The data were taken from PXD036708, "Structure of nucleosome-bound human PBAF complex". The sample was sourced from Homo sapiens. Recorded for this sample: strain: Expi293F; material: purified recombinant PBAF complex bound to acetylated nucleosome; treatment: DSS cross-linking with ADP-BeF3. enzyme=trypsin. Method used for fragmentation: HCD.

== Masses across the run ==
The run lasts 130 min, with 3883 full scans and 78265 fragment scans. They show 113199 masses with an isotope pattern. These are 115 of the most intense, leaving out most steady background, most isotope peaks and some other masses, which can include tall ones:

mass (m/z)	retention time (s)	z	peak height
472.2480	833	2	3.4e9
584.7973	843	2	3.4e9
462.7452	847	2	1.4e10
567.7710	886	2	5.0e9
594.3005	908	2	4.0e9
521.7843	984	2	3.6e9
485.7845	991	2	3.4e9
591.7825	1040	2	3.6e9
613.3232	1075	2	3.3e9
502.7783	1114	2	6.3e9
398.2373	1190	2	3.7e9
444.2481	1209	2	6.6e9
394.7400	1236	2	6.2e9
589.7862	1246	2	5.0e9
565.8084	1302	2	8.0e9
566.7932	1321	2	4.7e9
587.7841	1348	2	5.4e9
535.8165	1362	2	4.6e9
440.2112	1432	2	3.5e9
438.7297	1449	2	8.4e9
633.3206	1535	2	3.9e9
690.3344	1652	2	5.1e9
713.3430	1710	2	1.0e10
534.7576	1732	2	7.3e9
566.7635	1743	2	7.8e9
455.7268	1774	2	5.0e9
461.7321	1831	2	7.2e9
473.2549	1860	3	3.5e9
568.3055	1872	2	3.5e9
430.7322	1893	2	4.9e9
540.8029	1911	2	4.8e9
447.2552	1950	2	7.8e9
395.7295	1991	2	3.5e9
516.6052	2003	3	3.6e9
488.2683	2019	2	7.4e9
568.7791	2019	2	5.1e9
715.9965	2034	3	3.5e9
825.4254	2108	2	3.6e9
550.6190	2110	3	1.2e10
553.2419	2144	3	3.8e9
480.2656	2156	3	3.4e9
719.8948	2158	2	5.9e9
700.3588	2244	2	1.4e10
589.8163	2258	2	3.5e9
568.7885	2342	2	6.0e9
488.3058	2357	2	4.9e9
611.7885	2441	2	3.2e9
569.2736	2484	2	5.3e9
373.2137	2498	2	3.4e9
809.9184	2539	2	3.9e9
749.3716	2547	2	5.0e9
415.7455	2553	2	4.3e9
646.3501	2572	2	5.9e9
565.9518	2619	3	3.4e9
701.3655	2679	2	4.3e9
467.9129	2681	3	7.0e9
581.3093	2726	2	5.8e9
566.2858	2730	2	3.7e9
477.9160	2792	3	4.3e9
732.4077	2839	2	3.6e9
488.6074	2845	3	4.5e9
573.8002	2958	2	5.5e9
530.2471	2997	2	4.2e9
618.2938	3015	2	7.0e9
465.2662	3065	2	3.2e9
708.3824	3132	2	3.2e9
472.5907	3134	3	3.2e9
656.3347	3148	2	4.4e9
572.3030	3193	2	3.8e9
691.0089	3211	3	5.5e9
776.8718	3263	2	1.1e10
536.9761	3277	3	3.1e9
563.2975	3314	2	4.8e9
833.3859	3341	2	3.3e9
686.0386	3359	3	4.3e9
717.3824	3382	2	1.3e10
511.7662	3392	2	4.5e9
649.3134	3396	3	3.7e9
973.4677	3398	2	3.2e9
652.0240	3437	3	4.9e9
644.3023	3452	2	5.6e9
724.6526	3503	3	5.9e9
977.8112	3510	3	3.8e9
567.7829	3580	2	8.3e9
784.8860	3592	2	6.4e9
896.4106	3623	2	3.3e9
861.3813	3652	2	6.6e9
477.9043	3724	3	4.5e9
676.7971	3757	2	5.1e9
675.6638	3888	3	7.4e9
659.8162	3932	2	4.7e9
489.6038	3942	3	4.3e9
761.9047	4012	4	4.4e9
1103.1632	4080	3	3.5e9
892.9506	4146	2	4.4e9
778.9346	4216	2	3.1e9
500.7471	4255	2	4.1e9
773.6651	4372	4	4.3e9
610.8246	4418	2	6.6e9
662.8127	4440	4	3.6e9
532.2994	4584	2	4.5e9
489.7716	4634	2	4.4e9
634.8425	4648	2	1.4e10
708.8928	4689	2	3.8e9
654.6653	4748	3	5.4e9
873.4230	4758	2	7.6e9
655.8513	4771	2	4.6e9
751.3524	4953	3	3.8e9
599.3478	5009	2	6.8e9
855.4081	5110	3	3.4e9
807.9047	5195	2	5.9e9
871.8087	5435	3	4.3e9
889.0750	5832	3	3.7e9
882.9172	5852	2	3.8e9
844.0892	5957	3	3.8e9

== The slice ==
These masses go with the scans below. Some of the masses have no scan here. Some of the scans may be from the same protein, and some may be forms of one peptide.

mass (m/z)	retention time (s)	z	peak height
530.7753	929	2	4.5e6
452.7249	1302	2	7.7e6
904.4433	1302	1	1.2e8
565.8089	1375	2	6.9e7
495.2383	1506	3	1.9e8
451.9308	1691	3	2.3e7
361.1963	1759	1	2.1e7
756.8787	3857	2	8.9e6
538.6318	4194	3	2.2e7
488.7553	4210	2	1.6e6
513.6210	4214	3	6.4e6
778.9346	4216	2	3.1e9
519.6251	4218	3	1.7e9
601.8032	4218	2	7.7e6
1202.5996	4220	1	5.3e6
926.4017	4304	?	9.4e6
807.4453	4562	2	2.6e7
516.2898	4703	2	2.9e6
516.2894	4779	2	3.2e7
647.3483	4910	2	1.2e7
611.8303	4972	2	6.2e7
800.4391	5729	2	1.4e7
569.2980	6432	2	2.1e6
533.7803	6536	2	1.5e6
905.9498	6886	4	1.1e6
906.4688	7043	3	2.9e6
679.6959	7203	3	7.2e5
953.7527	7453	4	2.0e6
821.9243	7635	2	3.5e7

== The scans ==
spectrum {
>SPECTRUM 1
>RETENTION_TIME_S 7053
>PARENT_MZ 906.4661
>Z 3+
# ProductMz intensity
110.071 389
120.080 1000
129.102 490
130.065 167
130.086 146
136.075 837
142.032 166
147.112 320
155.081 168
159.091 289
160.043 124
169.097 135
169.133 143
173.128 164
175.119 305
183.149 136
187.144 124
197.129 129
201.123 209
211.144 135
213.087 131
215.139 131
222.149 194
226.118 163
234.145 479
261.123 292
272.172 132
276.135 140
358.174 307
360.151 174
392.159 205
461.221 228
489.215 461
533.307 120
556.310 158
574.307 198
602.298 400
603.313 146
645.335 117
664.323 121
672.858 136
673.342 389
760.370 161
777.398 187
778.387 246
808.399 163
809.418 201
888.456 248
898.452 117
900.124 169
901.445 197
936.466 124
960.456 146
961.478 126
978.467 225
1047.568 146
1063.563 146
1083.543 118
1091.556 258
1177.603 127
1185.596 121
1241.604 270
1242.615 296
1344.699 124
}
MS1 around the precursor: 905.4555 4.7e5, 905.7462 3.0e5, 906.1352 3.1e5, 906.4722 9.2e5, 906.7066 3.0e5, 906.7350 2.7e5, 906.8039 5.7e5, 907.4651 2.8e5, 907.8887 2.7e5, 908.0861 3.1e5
What each peak is:
147.112  y1 +K
234.145  y2 +S
533.307  y4 +WI
808.399  y6 +QM(+15.99)
936.466  y7 +Q
1083.543  y8 +F
1241.604  y10 +GT
664.323  b5
777.398  b6 +I
978.467  b9 +GGS
1091.556  b10 +I
1185.596  b21^2
129.102  y1-H2O
130.086  y1-NH3
1177.603  y10-CH4SO
961.478  y18-H2O^2
461.221  b4-NH3
760.370  b6-NH3
960.456  b9-H2O
1344.699  b13-H2O
672.858  b13-H2O^2
673.342  b13-NH3^2
1063.563  a10
900.124  precursor-H2O^3
120.080  imm. F
159.091  imm. W
1242.615  y10 M+1
Potential peptides:
* RFSSWIGGSILASLGTFQQM(+15.99)WISK via the M+1 peak (prob. 0.99)

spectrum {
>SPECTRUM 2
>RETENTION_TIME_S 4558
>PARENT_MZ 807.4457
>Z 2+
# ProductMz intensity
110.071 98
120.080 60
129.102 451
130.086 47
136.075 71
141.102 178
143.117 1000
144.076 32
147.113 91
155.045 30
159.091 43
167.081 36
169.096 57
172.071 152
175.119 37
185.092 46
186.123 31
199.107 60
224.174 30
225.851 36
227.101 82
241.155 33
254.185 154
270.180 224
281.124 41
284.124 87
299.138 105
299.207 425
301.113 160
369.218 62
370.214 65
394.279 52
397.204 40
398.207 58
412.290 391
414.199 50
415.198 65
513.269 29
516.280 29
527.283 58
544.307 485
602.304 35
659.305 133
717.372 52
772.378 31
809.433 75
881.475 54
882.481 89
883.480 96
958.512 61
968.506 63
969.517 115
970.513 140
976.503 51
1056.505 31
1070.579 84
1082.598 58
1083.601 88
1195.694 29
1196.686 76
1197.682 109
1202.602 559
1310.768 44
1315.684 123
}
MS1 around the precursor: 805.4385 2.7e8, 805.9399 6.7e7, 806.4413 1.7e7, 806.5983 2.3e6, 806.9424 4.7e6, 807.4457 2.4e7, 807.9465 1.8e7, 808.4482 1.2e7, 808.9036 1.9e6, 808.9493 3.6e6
What each peak is:
147.113  y1 +K
544.307  y5
976.503  y9
1202.602  y11 +PE
1315.684  y12 +I
299.207  b2 +(+57.02)-LK
412.290  b3 +I
1070.579  b9
129.102  y1-H2O
130.086  y1-NH3
527.283  y5-NH3
394.279  b3-H2O
143.117  a1
167.081  internal-PS-H2O
185.092  internal-PS
199.107  internal-PE-CO
227.101  internal-PE
284.124  internal-PEG
397.204  internal-IPEG
659.305  internal-PEGLFD
120.080  imm. F
Potential peptides:
* (+57.02)-LKIPEGLFDPSNVK (prob. 0.30)
* LK(+57.02)IPEGLFDPSNVK (prob. 0.10)
The peaks do not settle the modification site.

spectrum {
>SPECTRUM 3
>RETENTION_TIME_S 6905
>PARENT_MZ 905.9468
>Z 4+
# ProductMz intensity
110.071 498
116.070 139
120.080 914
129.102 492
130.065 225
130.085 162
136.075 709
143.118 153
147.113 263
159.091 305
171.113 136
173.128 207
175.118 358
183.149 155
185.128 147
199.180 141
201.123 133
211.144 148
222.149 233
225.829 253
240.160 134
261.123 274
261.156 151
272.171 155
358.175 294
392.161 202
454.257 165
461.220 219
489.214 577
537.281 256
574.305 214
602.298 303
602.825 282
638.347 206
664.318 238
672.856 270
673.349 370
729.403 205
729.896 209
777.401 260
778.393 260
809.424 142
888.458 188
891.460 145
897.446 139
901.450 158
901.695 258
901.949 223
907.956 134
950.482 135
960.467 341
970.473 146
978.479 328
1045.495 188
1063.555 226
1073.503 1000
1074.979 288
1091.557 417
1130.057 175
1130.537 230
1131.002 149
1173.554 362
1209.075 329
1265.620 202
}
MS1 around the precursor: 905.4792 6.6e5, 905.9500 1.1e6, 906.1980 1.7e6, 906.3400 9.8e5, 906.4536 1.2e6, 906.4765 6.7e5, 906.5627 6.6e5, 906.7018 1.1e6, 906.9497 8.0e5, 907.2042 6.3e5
What each peak is:
147.113  y1 +K
261.156  y3 +GG
1073.503  y18^2
1130.057  y19^2 +L
1173.554  y20^2 +S
1209.075  y21^2 +A
1265.620  y22^2 +L
664.318  b5
777.401  b6 +I
891.460  b8 +GG
978.479  b9 +S
1091.557  b10 +I
602.825  b11^2 +L
638.347  b12^2 +A
129.102  y1-H2O
130.085  y1-NH3
461.220  b4-NH3
960.467  b9-H2O
537.281  b10-H2O^2
672.856  b13-H2O^2
673.349  b13-NH3^2
729.403  b14-H2O^2
729.896  b14-NH3^2
950.482  a9
901.450  precursor-H2O^4
901.695  precursor-NH3^4
143.118  internal-IG-CO
171.113  internal-IG
173.128  internal-SI-CO
185.128  internal-LA
201.123  internal-SI
120.080  imm. F
136.075  imm. Y
159.091  imm. W
901.949  precursor-NH3^4 M+1
Potential peptides:
* RFSSWIGGSILASLGTFQQMWISKQEYEEGGK (prob. 0.90)

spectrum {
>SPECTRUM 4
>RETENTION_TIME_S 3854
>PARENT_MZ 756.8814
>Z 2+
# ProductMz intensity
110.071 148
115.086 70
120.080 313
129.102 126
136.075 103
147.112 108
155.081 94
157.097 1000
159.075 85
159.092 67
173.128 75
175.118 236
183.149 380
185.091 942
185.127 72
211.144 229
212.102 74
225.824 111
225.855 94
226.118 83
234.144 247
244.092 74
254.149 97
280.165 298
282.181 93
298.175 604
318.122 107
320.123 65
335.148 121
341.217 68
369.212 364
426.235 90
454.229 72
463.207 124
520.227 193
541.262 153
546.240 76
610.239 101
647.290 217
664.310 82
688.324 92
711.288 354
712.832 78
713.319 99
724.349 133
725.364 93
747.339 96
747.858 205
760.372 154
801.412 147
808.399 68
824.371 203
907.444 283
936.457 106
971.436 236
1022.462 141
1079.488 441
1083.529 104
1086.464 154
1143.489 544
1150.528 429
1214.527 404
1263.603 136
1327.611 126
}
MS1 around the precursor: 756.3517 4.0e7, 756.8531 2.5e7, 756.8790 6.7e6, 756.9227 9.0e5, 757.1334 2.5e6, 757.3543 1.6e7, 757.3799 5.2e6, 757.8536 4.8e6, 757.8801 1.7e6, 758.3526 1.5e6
What each peak is:
147.112  y1 +K
234.144  y2 +S
808.399  y6
936.457  y7 +Q
1083.529  y8 +F
159.075  b2 +AS
129.102  y1-H2O
254.149  b3-H2O
688.324  b7-NH3
120.080  imm. F
159.092  imm. W
Potential peptides:
* ASLGTFQQM(+15.99)WISK (prob. 0.65)

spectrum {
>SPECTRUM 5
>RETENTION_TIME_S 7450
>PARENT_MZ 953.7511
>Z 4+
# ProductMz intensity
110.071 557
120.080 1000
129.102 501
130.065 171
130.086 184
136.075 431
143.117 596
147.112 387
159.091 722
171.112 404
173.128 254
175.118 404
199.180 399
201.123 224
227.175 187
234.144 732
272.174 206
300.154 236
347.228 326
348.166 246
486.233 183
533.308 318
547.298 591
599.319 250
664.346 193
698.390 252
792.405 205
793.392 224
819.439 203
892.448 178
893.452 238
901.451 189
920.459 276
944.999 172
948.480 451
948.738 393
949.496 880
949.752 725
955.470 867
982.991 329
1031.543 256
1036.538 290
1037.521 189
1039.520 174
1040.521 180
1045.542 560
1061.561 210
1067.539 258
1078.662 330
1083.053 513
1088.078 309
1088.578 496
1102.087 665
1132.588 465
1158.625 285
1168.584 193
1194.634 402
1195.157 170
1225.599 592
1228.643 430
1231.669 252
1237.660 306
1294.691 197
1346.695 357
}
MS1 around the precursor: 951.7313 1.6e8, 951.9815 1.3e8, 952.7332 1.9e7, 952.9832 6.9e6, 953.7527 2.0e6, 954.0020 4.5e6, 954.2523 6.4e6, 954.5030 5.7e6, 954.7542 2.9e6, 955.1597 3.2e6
What each peak is:
147.112  y1 +K
234.144  y2 +S
347.228  y3 +I
533.308  y4 +W
664.346  y5 +M
792.405  y6 +Q
920.459  y7 +Q
1067.539  y8 +F
1168.584  y9 +T
1225.599  y10 +G
227.175  b2 +LI
944.999  b16^2
1045.542  b19^2 +GGS
1102.087  b20^2 +I
1158.625  b21^2 +L
1237.660  b23^2 +AS
129.102  y1-H2O
130.086  y1-NH3
1036.538  b19-H2O^2
1228.643  b23-H2O^2
199.180  a2
949.496  precursor-NH3^4
143.117  internal-IG-CO
171.112  internal-IG
173.128  internal-TV-CO
201.123  internal-TV
120.080  imm. F
159.091  imm. W
949.752  precursor-NH3^4 M+1
Potential peptides:
* LIANNTTVERRFSSWIGGSILASLGTFQQMWISK (prob. 0.90)

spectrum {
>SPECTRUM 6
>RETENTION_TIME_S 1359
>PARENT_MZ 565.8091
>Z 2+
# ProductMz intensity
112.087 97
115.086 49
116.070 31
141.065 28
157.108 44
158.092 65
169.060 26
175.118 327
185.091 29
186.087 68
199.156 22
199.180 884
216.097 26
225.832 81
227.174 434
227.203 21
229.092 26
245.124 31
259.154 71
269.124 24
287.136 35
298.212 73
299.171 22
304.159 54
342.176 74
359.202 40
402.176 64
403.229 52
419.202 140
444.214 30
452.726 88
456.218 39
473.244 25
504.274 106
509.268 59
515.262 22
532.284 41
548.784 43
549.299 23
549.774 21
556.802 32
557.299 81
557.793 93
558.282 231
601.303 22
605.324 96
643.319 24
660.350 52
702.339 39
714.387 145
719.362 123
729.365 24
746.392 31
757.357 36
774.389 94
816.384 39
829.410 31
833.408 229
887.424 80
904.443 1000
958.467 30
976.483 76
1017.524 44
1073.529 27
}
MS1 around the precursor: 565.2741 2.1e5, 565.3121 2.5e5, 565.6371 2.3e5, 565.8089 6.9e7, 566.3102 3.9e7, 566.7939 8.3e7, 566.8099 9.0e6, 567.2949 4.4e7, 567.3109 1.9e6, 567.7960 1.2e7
What each peak is:
175.118  y1 +R
304.159  y2 +E
403.229  y3 +V
504.274  y4 +T
605.324  y5 +T
719.362  y6 +N
833.408  y7 +N
904.443  y8 +A
452.726  y8^2
1017.524  y9 +I
509.268  y9^2
227.174  b2 +LI
298.212  b3 +A
157.108  y1-H2O
158.092  y1-NH3
287.136  y2-NH3
702.339  y6-NH3
816.384  y7-NH3
887.424  y8-NH3
444.214  y8-NH3^2
199.180  a2
556.802  precursor-H2O^2
557.299  precursor-NH3^2
186.087  internal-AN
216.097  internal-NT
229.092  internal-NN
299.171  internal-IAN
112.087  imm. R-NH3
Potential peptides:
* LIANNTTVER (prob. 0.99)
Looks chimeric with: RFDLQNPSR, charge 2, m/z 566.79; its peaks: y3 359.202, b3 419.202, y4 473.244, b4 532.284, y5 601.303, y6 714.387, b6 774.389, y7 829.410, b8 958.467, y8 976.483

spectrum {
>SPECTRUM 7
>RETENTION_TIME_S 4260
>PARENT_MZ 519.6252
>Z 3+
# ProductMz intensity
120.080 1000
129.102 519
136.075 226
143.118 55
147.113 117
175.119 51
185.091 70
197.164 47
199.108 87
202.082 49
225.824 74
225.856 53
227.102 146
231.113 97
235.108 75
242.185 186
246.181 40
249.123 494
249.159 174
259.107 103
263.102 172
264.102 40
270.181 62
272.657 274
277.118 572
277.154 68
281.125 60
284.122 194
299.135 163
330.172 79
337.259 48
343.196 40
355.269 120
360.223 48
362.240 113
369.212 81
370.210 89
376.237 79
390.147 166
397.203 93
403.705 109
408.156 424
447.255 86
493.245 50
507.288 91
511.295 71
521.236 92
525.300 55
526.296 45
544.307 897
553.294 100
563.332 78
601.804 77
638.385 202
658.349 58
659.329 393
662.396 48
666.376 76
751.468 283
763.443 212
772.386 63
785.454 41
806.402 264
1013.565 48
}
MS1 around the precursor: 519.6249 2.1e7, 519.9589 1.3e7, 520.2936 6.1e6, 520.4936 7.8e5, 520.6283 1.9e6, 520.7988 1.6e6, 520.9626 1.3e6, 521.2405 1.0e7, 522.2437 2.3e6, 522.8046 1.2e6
What each peak is:
147.113  y1 +K
246.181  y2 +V
360.223  y3 +N
447.255  y4 +S
544.307  y5 +P
272.657  y5^2
659.329  y6 +D
330.172  y6^2
806.402  y7 +F
403.705  y7^2
601.804  y11^2
658.349  y12^2 +I
242.185  b2 +LK
355.269  b3 +I
638.385  b6 +PEG
751.468  b7 +L
376.237  b7^2
1013.565  b9 +FD
507.288  b9^2
129.102  y1-H2O
343.196  y3-NH3
526.296  y5-H2O
337.259  b3-H2O
185.091  internal-PS
199.108  internal-PE-CO
202.082  internal-SN
227.102  internal-PE
235.108  internal-FD-CO
263.102  internal-FD
281.125  internal-PSN-H2O
284.122  internal-PEG
299.135  internal-PSN
120.080  imm. F
Potential peptides:
* LKIPEGLFDPSNVK (prob. 0.99)

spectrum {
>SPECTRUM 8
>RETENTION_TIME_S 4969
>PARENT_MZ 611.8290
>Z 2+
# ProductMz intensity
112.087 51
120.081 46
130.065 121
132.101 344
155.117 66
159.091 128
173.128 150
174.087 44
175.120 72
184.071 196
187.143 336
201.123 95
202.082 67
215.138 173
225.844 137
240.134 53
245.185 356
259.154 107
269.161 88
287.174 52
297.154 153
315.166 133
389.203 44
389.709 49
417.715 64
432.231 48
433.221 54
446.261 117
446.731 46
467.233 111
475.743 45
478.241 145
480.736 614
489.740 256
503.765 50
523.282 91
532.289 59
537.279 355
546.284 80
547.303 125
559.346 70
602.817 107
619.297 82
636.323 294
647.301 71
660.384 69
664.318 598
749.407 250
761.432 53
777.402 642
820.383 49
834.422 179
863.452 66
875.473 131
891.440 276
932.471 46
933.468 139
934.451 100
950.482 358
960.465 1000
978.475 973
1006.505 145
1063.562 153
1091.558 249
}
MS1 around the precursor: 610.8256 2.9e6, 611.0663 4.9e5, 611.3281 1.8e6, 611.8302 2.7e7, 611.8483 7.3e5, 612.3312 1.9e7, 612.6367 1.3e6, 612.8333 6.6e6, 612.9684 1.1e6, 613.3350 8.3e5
Against scan 3, the neutral mass is about 2398.11 Da lighter. Recurring here: that scan's b5, b6, b8, b9 and b10.
What each peak is:
132.101  y1 +L
245.185  y2 +I
446.261  y5 +GGS
559.346  y6 +I
478.241  b4
664.318  b5 +W
777.402  b6 +I
389.203  b6^2
834.422  b7 +G
417.715  b7^2
891.440  b8 +G
978.475  b9 +S
489.740  b9^2
1091.558  b10 +I
546.284  b10^2
960.465  b9-H2O
480.736  b9-H2O^2
537.279  b10-H2O^2
636.323  a5
749.407  a6
863.452  a8
950.482  a9
1063.562  a10
173.128  internal-SI-CO
184.071  internal-GGS-H2O
201.123  internal-SI
202.082  internal-GGS
315.166  internal-IGGS
112.087  imm. R-NH3
120.081  imm. F
159.091  imm. W
Potential peptides:
* RFSSWIGGSIL (prob. 0.99)

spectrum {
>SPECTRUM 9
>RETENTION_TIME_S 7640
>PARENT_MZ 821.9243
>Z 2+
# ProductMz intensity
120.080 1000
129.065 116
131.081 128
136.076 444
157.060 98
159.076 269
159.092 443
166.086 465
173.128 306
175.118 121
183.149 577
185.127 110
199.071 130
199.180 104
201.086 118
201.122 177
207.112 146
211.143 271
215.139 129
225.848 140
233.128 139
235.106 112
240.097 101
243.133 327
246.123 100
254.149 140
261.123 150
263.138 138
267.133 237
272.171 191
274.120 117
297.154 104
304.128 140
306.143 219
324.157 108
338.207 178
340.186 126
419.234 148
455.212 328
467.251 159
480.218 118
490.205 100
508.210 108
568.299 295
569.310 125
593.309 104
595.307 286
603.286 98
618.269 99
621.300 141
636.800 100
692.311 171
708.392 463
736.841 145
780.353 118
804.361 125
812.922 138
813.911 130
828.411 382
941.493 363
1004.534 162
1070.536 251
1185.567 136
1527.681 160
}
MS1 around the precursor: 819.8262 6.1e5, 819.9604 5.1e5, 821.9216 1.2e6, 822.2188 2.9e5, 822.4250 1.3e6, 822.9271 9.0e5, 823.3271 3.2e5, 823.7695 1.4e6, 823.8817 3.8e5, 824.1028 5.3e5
What each peak is:
166.086  y1 +F
267.133  y2 +T
324.157  y3 +G
595.307  y6 +ASL
708.392  y7 +L
235.106  b2 +FS
508.210  b4 +SW
621.300  b5 +I
306.143  y3-H2O
419.234  y4-H2O
1004.534  y11-H2O
304.128  b3-H2O
490.205  b4-H2O
603.286  b5-H2O
804.361  b8-H2O
207.112  a2
593.309  a5
812.922  precursor-H2O^2
120.080  imm. F
159.092  imm. W
Potential peptides:
* FSSWIGGSILASLGTF (prob. 0.99)

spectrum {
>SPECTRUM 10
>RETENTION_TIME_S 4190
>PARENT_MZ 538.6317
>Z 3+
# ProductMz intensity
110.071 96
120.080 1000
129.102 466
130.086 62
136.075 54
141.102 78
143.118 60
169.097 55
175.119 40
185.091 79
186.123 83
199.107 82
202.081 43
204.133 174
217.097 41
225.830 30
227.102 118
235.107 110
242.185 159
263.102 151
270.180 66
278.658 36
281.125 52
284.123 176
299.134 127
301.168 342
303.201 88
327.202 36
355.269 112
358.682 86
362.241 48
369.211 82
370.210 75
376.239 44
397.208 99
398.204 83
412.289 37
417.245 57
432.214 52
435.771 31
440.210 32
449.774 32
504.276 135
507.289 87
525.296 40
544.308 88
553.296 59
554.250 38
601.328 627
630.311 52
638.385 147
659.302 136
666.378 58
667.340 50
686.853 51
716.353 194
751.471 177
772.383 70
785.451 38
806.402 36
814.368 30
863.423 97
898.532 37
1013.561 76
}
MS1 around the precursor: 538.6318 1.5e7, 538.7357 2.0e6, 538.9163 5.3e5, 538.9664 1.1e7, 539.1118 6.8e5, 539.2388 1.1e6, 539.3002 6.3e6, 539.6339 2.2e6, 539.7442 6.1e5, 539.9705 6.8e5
What each peak is: -
Potential peptides: no peptide assigned

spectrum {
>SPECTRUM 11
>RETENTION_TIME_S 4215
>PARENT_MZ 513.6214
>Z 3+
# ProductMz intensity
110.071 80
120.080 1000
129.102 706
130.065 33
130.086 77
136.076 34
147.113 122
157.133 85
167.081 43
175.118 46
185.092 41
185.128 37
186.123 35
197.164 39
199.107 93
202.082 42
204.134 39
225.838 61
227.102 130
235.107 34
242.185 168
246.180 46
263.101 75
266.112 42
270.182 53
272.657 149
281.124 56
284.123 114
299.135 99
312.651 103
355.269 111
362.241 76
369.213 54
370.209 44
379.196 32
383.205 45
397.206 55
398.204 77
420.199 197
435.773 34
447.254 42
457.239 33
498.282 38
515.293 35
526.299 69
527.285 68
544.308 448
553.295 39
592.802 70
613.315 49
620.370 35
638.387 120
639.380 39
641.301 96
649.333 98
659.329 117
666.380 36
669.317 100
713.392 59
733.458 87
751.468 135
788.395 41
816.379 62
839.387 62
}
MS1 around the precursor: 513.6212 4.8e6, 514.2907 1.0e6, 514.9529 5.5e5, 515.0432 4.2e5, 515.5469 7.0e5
What each peak is: -
Potential peptides: none found

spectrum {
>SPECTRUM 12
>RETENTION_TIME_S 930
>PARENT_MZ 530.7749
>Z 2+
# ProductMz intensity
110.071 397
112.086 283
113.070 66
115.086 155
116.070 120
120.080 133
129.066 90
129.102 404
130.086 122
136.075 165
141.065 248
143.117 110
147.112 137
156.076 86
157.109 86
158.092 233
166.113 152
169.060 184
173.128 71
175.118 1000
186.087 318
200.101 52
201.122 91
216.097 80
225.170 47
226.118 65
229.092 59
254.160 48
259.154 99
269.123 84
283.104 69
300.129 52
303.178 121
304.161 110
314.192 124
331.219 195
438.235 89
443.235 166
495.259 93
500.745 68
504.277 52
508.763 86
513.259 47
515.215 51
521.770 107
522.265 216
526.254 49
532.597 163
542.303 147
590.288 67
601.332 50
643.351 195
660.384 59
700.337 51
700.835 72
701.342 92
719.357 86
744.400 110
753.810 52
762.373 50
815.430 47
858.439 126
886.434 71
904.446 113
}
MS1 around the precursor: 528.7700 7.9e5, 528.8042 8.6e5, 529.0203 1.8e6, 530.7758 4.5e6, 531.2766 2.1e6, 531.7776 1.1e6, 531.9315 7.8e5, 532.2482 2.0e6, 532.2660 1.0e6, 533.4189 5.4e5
What each peak is:
175.118  y1 +R
331.219  y2 +R
438.235  y7^2
495.259  y8^2 +N
186.087  b2 +AN
300.129  b3 +N
886.434  b8
157.109  y1-H2O
314.192  y2-NH3
443.235  y3-NH3
542.303  y4-NH3
643.351  y5-NH3
744.400  y6-NH3
858.439  y7-NH3
169.060  b2-NH3
283.104  b3-NH3
158.092  a2
521.770  precursor-H2O^2
522.265  precursor-NH3^2
173.128  internal-TV-CO
201.122  internal-TV
216.097  internal-NT
229.092  internal-NN
112.086  imm. R-NH3
Potential peptides:
* ANNTTVERR (prob. 0.99)

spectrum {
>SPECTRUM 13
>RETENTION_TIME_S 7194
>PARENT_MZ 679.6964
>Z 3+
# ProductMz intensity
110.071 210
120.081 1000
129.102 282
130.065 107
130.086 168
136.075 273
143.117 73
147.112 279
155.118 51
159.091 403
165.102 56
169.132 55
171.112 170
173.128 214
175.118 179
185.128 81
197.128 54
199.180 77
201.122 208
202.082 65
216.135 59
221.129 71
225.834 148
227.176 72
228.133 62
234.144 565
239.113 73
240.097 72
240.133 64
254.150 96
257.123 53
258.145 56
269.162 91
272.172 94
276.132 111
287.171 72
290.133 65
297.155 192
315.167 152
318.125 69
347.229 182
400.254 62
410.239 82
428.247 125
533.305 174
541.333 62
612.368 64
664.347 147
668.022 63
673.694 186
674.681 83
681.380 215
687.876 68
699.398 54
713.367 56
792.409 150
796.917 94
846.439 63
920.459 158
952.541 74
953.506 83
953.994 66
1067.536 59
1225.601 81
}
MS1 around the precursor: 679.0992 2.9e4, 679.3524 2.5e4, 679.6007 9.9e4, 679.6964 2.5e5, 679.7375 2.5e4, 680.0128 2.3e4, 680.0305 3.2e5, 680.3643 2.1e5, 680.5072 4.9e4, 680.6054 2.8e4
Relative to scan 5, the neutral mass is about 1774.91 Da lighter. The peaks in common include that scan's y2, y3, y4, y5, y6, y7, y8 and y10.
What each peak is:
147.112  y1 +K
234.144  y2 +S
347.229  y3 +I
533.305  y4 +W
664.347  y5 +M
792.409  y6 +Q
920.459  y7 +Q
1067.536  y8 +F
1225.601  y10 +GT
713.367  y12^2 +SL
171.112  b2 +IG
228.133  b3 +G
315.167  b4 +S
428.247  b5 +I
541.333  b6 +L
612.368  b7 +A
699.398  b8 +S
129.102  y1-H2O
130.086  y1-NH3
216.135  y2-H2O
796.917  y14-NH3^2
953.506  y18-H2O^2
953.994  y18-NH3^2
297.155  b4-H2O
410.239  b5-H2O
681.380  b8-H2O
952.541  b11-H2O
143.117  a2
287.171  a4
400.254  a5
673.694  precursor-H2O^3
173.128  internal-SI-CO
185.128  internal-LA
199.180  internal-IL-CO
201.122  internal-SI
202.082  internal-GGS
227.176  internal-IL
240.133  internal-GSI-H2O
257.123  internal-QQ
258.145  internal-GSI
276.132  internal-FQ
290.133  internal-MW-CO
318.125  internal-MW
120.081  imm. F
159.091  imm. W
Potential peptides:
* IGGSILASLGTFQQMWISK (prob. 0.99)

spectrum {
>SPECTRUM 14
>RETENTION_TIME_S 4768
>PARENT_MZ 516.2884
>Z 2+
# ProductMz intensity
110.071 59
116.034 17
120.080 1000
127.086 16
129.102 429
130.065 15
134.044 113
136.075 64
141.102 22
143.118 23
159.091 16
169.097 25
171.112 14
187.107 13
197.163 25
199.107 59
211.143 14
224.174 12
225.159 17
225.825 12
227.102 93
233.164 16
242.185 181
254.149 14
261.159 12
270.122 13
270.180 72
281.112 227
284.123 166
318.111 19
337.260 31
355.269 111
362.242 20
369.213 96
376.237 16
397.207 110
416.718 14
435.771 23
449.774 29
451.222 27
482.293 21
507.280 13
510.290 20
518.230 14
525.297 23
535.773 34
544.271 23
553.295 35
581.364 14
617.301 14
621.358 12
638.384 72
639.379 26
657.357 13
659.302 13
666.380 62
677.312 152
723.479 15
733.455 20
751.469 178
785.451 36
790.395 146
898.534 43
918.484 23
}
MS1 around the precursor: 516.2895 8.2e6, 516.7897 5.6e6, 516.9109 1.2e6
Against scan 7, this peptide measures about 525.29 Da lighter. The peaks in common include that scan's b2, b3, b6, b7 and b7^2. Shifted by that mass: that scan's y7 to 281.112 (y2 here).
What each peak is:
134.044  y1 +D
281.112  y2 +F
677.312  y6
790.395  y7 +I
918.484  y8 +K
242.185  b2 +LK
355.269  b3 +I
581.364  b5 +PE
638.384  b6 +G
751.469  b7 +L
376.237  b7^2
898.534  b8 +F
449.774  b8^2
116.034  y1-H2O
659.302  y6-H2O
224.174  b2-H2O
225.159  b2-NH3
337.260  b3-H2O
621.358  b6-NH3
733.455  b7-H2O
723.479  a7
507.280  precursor-H2O^2
143.118  internal-GL-CO
171.112  internal-GL
199.107  internal-PE-CO
211.143  internal-IP
227.102  internal-PE
233.164  internal-LF-CO
261.159  internal-LF
284.123  internal-PEG
397.207  internal-IPEG
544.271  internal-PEGLF
120.080  imm. F
Potential peptides:
* LKIPEGLFD (prob. 0.99)

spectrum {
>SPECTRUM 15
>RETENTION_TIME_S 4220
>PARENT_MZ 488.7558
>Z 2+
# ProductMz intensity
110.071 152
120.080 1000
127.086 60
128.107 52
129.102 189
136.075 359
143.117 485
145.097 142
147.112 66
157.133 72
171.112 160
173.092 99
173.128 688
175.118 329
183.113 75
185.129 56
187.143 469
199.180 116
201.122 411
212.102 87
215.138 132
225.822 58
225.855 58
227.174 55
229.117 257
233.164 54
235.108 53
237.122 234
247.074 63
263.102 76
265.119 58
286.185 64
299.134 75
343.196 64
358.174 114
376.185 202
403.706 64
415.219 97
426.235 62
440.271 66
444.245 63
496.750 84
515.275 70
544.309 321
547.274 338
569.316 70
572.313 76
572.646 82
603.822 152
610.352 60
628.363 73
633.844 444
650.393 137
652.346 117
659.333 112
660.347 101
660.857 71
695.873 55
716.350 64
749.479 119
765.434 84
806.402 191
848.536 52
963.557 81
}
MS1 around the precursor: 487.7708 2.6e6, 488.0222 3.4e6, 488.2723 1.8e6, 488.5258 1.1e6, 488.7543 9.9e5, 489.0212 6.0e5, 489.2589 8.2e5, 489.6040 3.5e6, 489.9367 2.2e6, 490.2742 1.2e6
Compared with scan 7, the neutral mass is about 580.36 Da lighter. Shared peaks include scan 7's y1, y5, y6, y7 and y7^2. Shifted by that mass: that scan's b7 to 171.112 (b2 here).
What each peak is:
147.112  y1 +K
544.309  y5
659.333  y6 +D
806.402  y7 +F
403.706  y7^2
171.112  b2 +GL
129.102  y1-H2O
343.196  y3-NH3
143.117  a2
299.134  internal-PSN
376.185  internal-LFD
120.080  imm. F
Potential peptides:
* GLFDPSNVK (prob. 0.65)

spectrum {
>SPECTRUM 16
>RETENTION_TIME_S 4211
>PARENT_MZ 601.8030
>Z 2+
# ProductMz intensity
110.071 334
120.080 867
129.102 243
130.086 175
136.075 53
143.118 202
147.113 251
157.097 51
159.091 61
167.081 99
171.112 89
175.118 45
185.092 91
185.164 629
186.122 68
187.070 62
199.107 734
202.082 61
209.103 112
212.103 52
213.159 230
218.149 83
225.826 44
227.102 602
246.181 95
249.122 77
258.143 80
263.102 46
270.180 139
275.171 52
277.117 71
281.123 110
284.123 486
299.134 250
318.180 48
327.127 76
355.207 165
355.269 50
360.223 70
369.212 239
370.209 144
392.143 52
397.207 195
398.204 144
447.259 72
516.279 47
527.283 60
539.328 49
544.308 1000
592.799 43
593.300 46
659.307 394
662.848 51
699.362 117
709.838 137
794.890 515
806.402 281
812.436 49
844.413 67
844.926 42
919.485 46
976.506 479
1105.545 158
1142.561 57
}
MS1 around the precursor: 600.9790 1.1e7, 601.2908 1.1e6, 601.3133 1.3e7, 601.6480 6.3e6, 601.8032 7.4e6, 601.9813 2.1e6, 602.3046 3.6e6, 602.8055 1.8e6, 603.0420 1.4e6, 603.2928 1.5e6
Relative to scan 7, this peptide measures about 354.26 Da lighter. The two peak together, so the shorter may have broken off the longer in the ion source. The peaks in common include that scan's y1, y2, y3, y4, y5 and y7. Shifted by that mass: scan 7's b6 to 284.123 (b3 here), b7 to 397.207 (b4 here), b9 to 659.307 (b6 here).
What each peak is:
147.113  y1 +K
246.181  y2 +V
360.223  y3 +N
447.259  y4 +S
544.308  y5 +P
806.402  y7 +FD
919.485  y8 +L
976.506  y9 +G
1105.545  y10 +E
227.102  b2 +PE
284.123  b3 +G
397.207  b4 +L
659.307  b6 +FD
129.102  y1-H2O
130.086  y1-NH3
527.283  y5-NH3
199.107  a2
369.212  a4
592.799  precursor-H2O^2
143.118  internal-GL-CO
157.097  internal-PS-CO
167.081  internal-PS-H2O
171.112  internal-GL
185.092  internal-PS
187.070  internal-EG
202.082  internal-SN
263.102  internal-FD
281.123  internal-PSN-H2O
299.134  internal-PSN
318.180  internal-GLF
398.204  internal-PSNV
120.080  imm. F
593.300  precursor-H2O^2 M+1
Potential peptides:
* PEGLFDPSNVK (prob. 0.99)

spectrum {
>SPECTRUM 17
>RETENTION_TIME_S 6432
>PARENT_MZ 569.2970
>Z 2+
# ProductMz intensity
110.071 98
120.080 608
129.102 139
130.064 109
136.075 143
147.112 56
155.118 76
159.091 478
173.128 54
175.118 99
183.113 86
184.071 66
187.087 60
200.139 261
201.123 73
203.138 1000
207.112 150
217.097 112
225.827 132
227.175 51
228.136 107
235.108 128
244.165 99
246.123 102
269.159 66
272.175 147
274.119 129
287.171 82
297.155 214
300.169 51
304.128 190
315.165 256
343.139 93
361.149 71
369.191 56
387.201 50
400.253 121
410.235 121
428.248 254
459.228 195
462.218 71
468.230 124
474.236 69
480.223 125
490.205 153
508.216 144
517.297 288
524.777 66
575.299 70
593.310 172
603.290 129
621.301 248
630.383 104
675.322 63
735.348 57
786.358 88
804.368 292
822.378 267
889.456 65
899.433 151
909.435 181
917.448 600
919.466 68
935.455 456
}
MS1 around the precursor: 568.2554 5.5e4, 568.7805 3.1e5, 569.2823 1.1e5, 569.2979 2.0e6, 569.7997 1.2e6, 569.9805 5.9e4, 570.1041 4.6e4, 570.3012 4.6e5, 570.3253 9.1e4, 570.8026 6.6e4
Compared with scan 9, the neutral mass is about 505.25 Da lighter. The peaks in common include that scan's b2, b4 and b5. Moved by the same mass: that scan's y7 to 203.138 (y2 here).
What each peak is:
203.138  y2 +LA
517.297  y6
630.383  y7 +I
235.108  b2 +FS
508.216  b4 +SW
621.301  b5 +I
735.348  b7 +GG
822.378  b8 +S
935.455  b9 +I
217.097  b2-H2O
304.128  b3-H2O
490.205  b4-H2O
603.290  b5-H2O
804.368  b8-H2O
917.448  b9-H2O
207.112  a2
480.223  a4
593.310  a5
173.128  internal-SI-CO
183.113  internal-SI-H2O
201.123  internal-SI
227.175  internal-IL
228.136  internal-IGG
246.123  internal-SW-CO
272.175  internal-WI-CO
274.119  internal-SW
300.169  internal-WI
315.165  internal-IGGS
343.139  internal-SSW-H2O
361.149  internal-SSW
369.191  internal-SWI-H2O
387.201  internal-SWI
474.236  internal-SSWI
120.080  imm. F
159.091  imm. W
Potential peptides:
* FSSWIGGSILA (prob. 0.99)

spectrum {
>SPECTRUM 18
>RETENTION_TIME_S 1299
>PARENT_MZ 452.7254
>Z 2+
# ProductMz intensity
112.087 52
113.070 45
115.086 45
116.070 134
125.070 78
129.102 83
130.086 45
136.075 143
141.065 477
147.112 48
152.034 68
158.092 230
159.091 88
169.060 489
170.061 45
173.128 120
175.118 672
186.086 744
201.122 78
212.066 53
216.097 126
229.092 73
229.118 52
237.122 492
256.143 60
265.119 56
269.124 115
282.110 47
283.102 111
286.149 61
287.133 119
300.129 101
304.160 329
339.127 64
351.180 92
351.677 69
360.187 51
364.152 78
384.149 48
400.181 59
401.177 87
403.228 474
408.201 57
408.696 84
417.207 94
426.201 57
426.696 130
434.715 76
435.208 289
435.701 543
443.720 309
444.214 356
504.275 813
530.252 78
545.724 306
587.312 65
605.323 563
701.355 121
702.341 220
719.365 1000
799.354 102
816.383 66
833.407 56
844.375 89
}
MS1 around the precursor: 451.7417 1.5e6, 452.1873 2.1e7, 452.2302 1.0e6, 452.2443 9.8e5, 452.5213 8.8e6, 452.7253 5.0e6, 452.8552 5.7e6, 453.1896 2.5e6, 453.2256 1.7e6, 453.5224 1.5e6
Relative to scan 12, the neutral mass is about 156.10 Da lighter. Recurring here: scan 12's b2, b3 and y1. Shifted by that mass, divided by the ion's charge: that scan's y7^2 to 360.187 (y6^2 here), y8^2 to 417.207 (y7^2 here).
What each peak is:
175.118  y1 +R
304.160  y2 +E
403.228  y3 +V
504.275  y4 +T
605.323  y5 +T
719.365  y6 +N
360.187  y6^2
833.407  y7 +N
417.207  y7^2
186.086  b2 +AN
300.129  b3 +N
401.177  b4 +T
286.149  y2-H2O
287.133  y2-NH3
587.312  y5-H2O
701.355  y6-H2O
702.341  y6-NH3
351.180  y6-H2O^2
351.677  y6-NH3^2
816.383  y7-NH3
408.201  y7-H2O^2
408.696  y7-NH3^2
169.060  b2-NH3
283.102  b3-NH3
384.149  b4-NH3
158.092  a2
443.720  precursor-H2O^2
444.214  precursor-NH3^2
173.128  internal-TV-CO
201.122  internal-TV
216.097  internal-NT
229.092  internal-NN
229.118  internal-VE
112.087  imm. R-NH3
170.061  b2-NH3 M+1
Potential peptides:
* ANNTTVER (prob. 0.99)

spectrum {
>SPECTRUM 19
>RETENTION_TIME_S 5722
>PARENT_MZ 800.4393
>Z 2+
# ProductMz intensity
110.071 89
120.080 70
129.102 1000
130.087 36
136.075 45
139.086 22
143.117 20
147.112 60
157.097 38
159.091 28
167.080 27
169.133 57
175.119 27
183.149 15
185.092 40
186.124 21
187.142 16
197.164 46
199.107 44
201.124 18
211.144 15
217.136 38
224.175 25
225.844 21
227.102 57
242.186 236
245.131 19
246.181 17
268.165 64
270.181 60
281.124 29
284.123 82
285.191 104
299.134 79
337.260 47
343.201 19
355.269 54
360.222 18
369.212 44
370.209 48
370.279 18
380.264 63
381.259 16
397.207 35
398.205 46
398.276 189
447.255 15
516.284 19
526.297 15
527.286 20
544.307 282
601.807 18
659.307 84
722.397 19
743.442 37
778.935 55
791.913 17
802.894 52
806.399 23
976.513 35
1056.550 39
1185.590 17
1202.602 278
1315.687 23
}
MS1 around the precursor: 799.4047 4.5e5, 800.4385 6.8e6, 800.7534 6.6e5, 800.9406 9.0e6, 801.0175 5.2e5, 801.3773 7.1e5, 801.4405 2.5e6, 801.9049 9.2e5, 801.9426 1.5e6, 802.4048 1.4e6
Against scan 7, this peptide measures about 43.01 Da heavier. Recurring here: that scan's y1, y2, y3, y4, y5, y7 and y11^2. Shifted by that mass: scan 7's b2 to 285.191, b3 to 398.276.
What each peak is:
147.112  y1 +K
246.181  y2 +V
360.222  y3 +N
447.255  y4 +S
544.307  y5 +P
806.399  y7 +FD
976.513  y9 +GL
1202.602  y11 +PE
601.807  y11^2
1315.687  y12 +I
722.397  y13^2 +K
157.097  b1 +(+43.01)-L
285.191  b2 +K
398.276  b3 +I
130.087  y1-NH3
343.201  y3-NH3
526.297  y5-H2O
527.286  y5-NH3
268.165  b2-NH3
380.264  b3-H2O
129.102  a1
370.279  a3
167.080  internal-PS-H2O
183.149  internal-IP-CO
185.092  internal-PS
199.107  internal-PE-CO
211.144  internal-IP
227.102  internal-PE
242.186  internal-KI
281.124  internal-PSN-H2O
284.123  internal-PEG
299.134  internal-PSN
397.207  internal-IPEG
398.205  internal-PSNV
120.080  imm. F
Potential peptides:
* (+43.01)-LKIPEGLFDPSNVK (prob. 0.90)

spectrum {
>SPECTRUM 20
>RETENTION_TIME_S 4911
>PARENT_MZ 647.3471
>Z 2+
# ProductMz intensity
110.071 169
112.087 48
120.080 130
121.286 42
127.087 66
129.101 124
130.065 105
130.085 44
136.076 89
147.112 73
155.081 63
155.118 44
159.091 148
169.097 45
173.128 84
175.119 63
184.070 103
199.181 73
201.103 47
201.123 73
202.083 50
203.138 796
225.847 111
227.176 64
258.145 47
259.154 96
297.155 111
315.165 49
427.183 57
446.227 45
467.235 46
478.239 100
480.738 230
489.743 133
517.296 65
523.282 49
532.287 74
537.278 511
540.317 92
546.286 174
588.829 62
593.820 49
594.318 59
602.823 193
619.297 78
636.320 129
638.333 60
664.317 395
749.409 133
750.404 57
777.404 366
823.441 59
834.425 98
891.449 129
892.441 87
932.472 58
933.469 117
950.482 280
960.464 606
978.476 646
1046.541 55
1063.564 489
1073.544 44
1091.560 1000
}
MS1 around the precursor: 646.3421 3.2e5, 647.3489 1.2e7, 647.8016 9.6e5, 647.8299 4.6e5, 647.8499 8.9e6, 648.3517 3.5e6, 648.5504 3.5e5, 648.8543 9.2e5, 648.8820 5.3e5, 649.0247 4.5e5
Relative to scan 8, the neutral mass is about 71.04 Da heavier. Recurring here: that scan's b5, b6, b7, b8, b9, b9^2, b10 and b10^2. Shifted by that mass: scan 8's y1 to 203.138 (y2 here), y5 to 517.296 (y6 here).
What each peak is:
203.138  y2 +LA
517.296  y6
478.239  b4
664.317  b5 +W
777.404  b6 +I
834.425  b7 +G
891.449  b8 +G
446.227  b8^2
978.476  b9 +S
489.743  b9^2
1091.560  b10 +I
546.286  b10^2
602.823  b11^2 +L
960.464  b9-H2O
480.738  b9-H2O^2
1073.544  b10-H2O
537.278  b10-H2O^2
593.820  b11-H2O^2
594.318  b11-NH3^2
636.320  a5
749.409  a6
950.482  a9
1063.564  a10
173.128  internal-SI-CO
184.070  internal-GGS-H2O
199.181  internal-IL-CO
201.123  internal-SI
202.083  internal-GGS
227.176  internal-IL
258.145  internal-GSI
315.165  internal-IGGS
112.087  imm. R-NH3
120.080  imm. F
159.091  imm. W
Potential peptides:
* RFSSWIGGSILA (prob. 0.99)

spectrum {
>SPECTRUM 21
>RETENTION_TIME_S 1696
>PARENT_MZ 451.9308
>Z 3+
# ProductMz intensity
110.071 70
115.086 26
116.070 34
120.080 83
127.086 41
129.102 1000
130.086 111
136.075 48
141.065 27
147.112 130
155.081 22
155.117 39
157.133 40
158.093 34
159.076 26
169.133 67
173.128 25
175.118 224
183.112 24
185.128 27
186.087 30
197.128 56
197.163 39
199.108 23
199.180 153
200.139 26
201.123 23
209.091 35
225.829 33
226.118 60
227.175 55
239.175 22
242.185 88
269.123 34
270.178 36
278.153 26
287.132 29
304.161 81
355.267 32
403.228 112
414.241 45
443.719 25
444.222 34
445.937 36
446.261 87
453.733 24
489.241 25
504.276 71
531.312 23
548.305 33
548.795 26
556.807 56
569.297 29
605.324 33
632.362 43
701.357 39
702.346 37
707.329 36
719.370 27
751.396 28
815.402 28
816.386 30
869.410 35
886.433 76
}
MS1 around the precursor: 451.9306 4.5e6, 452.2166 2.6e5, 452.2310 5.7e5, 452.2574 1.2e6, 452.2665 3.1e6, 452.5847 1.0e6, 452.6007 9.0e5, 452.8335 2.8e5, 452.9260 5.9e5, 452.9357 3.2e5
What each peak is: -
Potential peptides: no confident match

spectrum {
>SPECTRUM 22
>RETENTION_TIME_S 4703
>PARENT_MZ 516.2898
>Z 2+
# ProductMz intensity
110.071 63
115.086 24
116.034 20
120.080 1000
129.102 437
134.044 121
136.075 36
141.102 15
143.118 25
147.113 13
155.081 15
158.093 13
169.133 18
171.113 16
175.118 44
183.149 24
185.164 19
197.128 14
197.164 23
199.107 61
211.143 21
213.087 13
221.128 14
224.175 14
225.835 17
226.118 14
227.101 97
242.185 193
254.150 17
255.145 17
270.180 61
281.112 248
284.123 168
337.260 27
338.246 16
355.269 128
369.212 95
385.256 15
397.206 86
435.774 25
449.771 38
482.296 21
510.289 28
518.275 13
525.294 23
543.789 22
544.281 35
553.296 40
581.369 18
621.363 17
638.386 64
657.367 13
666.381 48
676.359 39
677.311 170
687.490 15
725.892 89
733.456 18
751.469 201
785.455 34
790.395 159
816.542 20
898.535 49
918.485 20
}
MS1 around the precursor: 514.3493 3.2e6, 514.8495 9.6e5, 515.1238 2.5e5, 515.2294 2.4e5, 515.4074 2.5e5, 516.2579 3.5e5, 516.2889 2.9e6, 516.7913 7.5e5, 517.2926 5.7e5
The same precursor as scan 14. The peaks in common include that scan's b7, b8, b8^2, y1, y2, y6, y7 and y8.
What each peak is:
134.044  y1 +D
281.112  y2 +F
677.311  y6
790.395  y7 +I
918.485  y8 +K
242.185  b2 +LK
355.269  b3 +I
581.369  b5 +PE
638.386  b6 +G
751.469  b7 +L
898.535  b8 +F
449.771  b8^2
116.034  y1-H2O
224.175  b2-H2O
337.260  b3-H2O
338.246  b3-NH3
621.363  b6-NH3
733.456  b7-H2O
143.118  internal-GL-CO
171.113  internal-GL
183.149  internal-IP-CO
199.107  internal-PE-CO
211.143  internal-IP
227.101  internal-PE
284.123  internal-PEG
397.206  internal-IPEG
120.080  imm. F
Potential peptides:
* LKIPEGLFD (prob. 0.99)

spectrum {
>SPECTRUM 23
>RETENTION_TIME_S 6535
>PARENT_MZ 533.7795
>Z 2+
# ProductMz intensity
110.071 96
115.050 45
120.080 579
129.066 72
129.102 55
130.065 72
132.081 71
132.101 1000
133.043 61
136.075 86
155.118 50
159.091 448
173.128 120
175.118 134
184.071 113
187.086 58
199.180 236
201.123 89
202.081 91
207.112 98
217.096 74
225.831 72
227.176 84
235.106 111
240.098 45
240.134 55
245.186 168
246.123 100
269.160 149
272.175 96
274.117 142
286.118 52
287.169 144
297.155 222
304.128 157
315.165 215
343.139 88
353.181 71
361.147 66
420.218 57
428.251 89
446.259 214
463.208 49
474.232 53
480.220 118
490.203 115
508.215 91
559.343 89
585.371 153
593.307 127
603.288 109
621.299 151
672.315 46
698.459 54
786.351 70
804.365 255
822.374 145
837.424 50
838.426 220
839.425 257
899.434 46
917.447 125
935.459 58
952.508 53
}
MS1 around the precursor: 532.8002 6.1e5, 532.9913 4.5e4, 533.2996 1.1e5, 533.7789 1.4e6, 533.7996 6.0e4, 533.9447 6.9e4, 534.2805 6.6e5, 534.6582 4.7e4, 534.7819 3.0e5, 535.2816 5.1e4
Relative to scan 17, this peptide measures about 71.04 Da lighter. Recurring here: scan 17's b2, b4, b5, b8 and b9. Shifted by that mass: that scan's y2 to 132.101 (y1 here), y6 to 446.259 (y5 here), y7 to 559.343 (y6 here).
What each peak is:
132.101  y1 +L
245.186  y2 +I
446.259  y5 +GGS
559.343  y6 +I
235.106  b2 +FS
508.215  b4 +SW
621.299  b5 +I
822.374  b8 +GGS
935.459  b9 +I
227.176  y2-H2O
428.251  y5-H2O
217.096  b2-H2O
304.128  b3-H2O
490.203  b4-H2O
603.288  b5-H2O
804.365  b8-H2O
917.447  b9-H2O
207.112  a2
480.220  a4
593.307  a5
115.050  internal-GG
173.128  internal-SI-CO
184.071  internal-GGS-H2O
201.123  internal-SI
202.081  internal-GGS
246.123  internal-SW-CO
274.117  internal-SW
315.165  internal-IGGS
343.139  internal-SSW-H2O
361.147  internal-SSW
474.232  internal-SSWI
120.080  imm. F
159.091  imm. W
Potential peptides:
* FSSWIGGSIL (prob. 0.99)

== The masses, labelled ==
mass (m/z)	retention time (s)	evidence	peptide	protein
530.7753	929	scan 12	ANNTTVERR	ACTL6A
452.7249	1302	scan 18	ANNTTVER	ACTL6A
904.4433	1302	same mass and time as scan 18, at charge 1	ANNTTVER	ACTL6A
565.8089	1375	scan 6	LIANNTTVER	ACTL6A
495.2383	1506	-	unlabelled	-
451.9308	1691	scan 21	unlabelled	-
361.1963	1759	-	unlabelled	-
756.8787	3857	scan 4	ASLGTFQQM(+15.99)WISK (uncertain)	ACTL6A (or a close relative), if the peptide is right
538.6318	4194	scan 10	unlabelled	-
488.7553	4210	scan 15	GLFDPSNVK (uncertain)	ACTL6A (or a close relative), if the peptide is right
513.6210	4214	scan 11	unlabelled	-
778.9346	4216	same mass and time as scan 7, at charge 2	LKIPEGLFDPSNVK	ACTL6A
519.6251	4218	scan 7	LKIPEGLFDPSNVK	ACTL6A
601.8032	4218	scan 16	PEGLFDPSNVK	ACTL6A (or a close relative)
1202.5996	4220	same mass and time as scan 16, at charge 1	PEGLFDPSNVK	ACTL6A (or a close relative)
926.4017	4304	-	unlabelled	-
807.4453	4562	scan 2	(+57.02)-LKIPEGLFDPSNVK (only a guess)	ACTL6A, if the peptide is right
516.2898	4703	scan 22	LKIPEGLFD	ACTL6A
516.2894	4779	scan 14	LKIPEGLFD	ACTL6A
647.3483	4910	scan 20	RFSSWIGGSILA	ACTL6A
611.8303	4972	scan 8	RFSSWIGGSIL	ACTL6A
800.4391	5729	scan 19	(+43.01)-LKIPEGLFDPSNVK	ACTL6A
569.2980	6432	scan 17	FSSWIGGSILA	ACTL6A
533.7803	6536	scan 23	FSSWIGGSIL	ACTL6A
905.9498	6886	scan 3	RFSSWIGGSILASLGTFQQMWISKQEYEEGGK	ACTL6A
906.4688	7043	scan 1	RFSSWIGGSILASLGTFQQM(+15.99)WISK via the M+1 peak	ACTL6A
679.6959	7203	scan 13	IGGSILASLGTFQQMWISK	ACTL6A (or a close relative)
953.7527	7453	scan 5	LIANNTTVERRFSSWIGGSILASLGTFQQMWISK	ACTL6A
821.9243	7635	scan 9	FSSWIGGSILASLGTF	ACTL6A

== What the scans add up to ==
- Scans 1, 3, 5, 6, 7, 8, 9, 12, 13, 14, 16, 17, 18, 19, 20, 22 and 23: 15 peptides of Actin-like protein 6A (ACTL6A, O96019). These scans cover residues 302-315 and 380-421 of its 429 residues. 2 of the peptides could also come from a close relative. Scans 2, 4 and 15 may belong here too.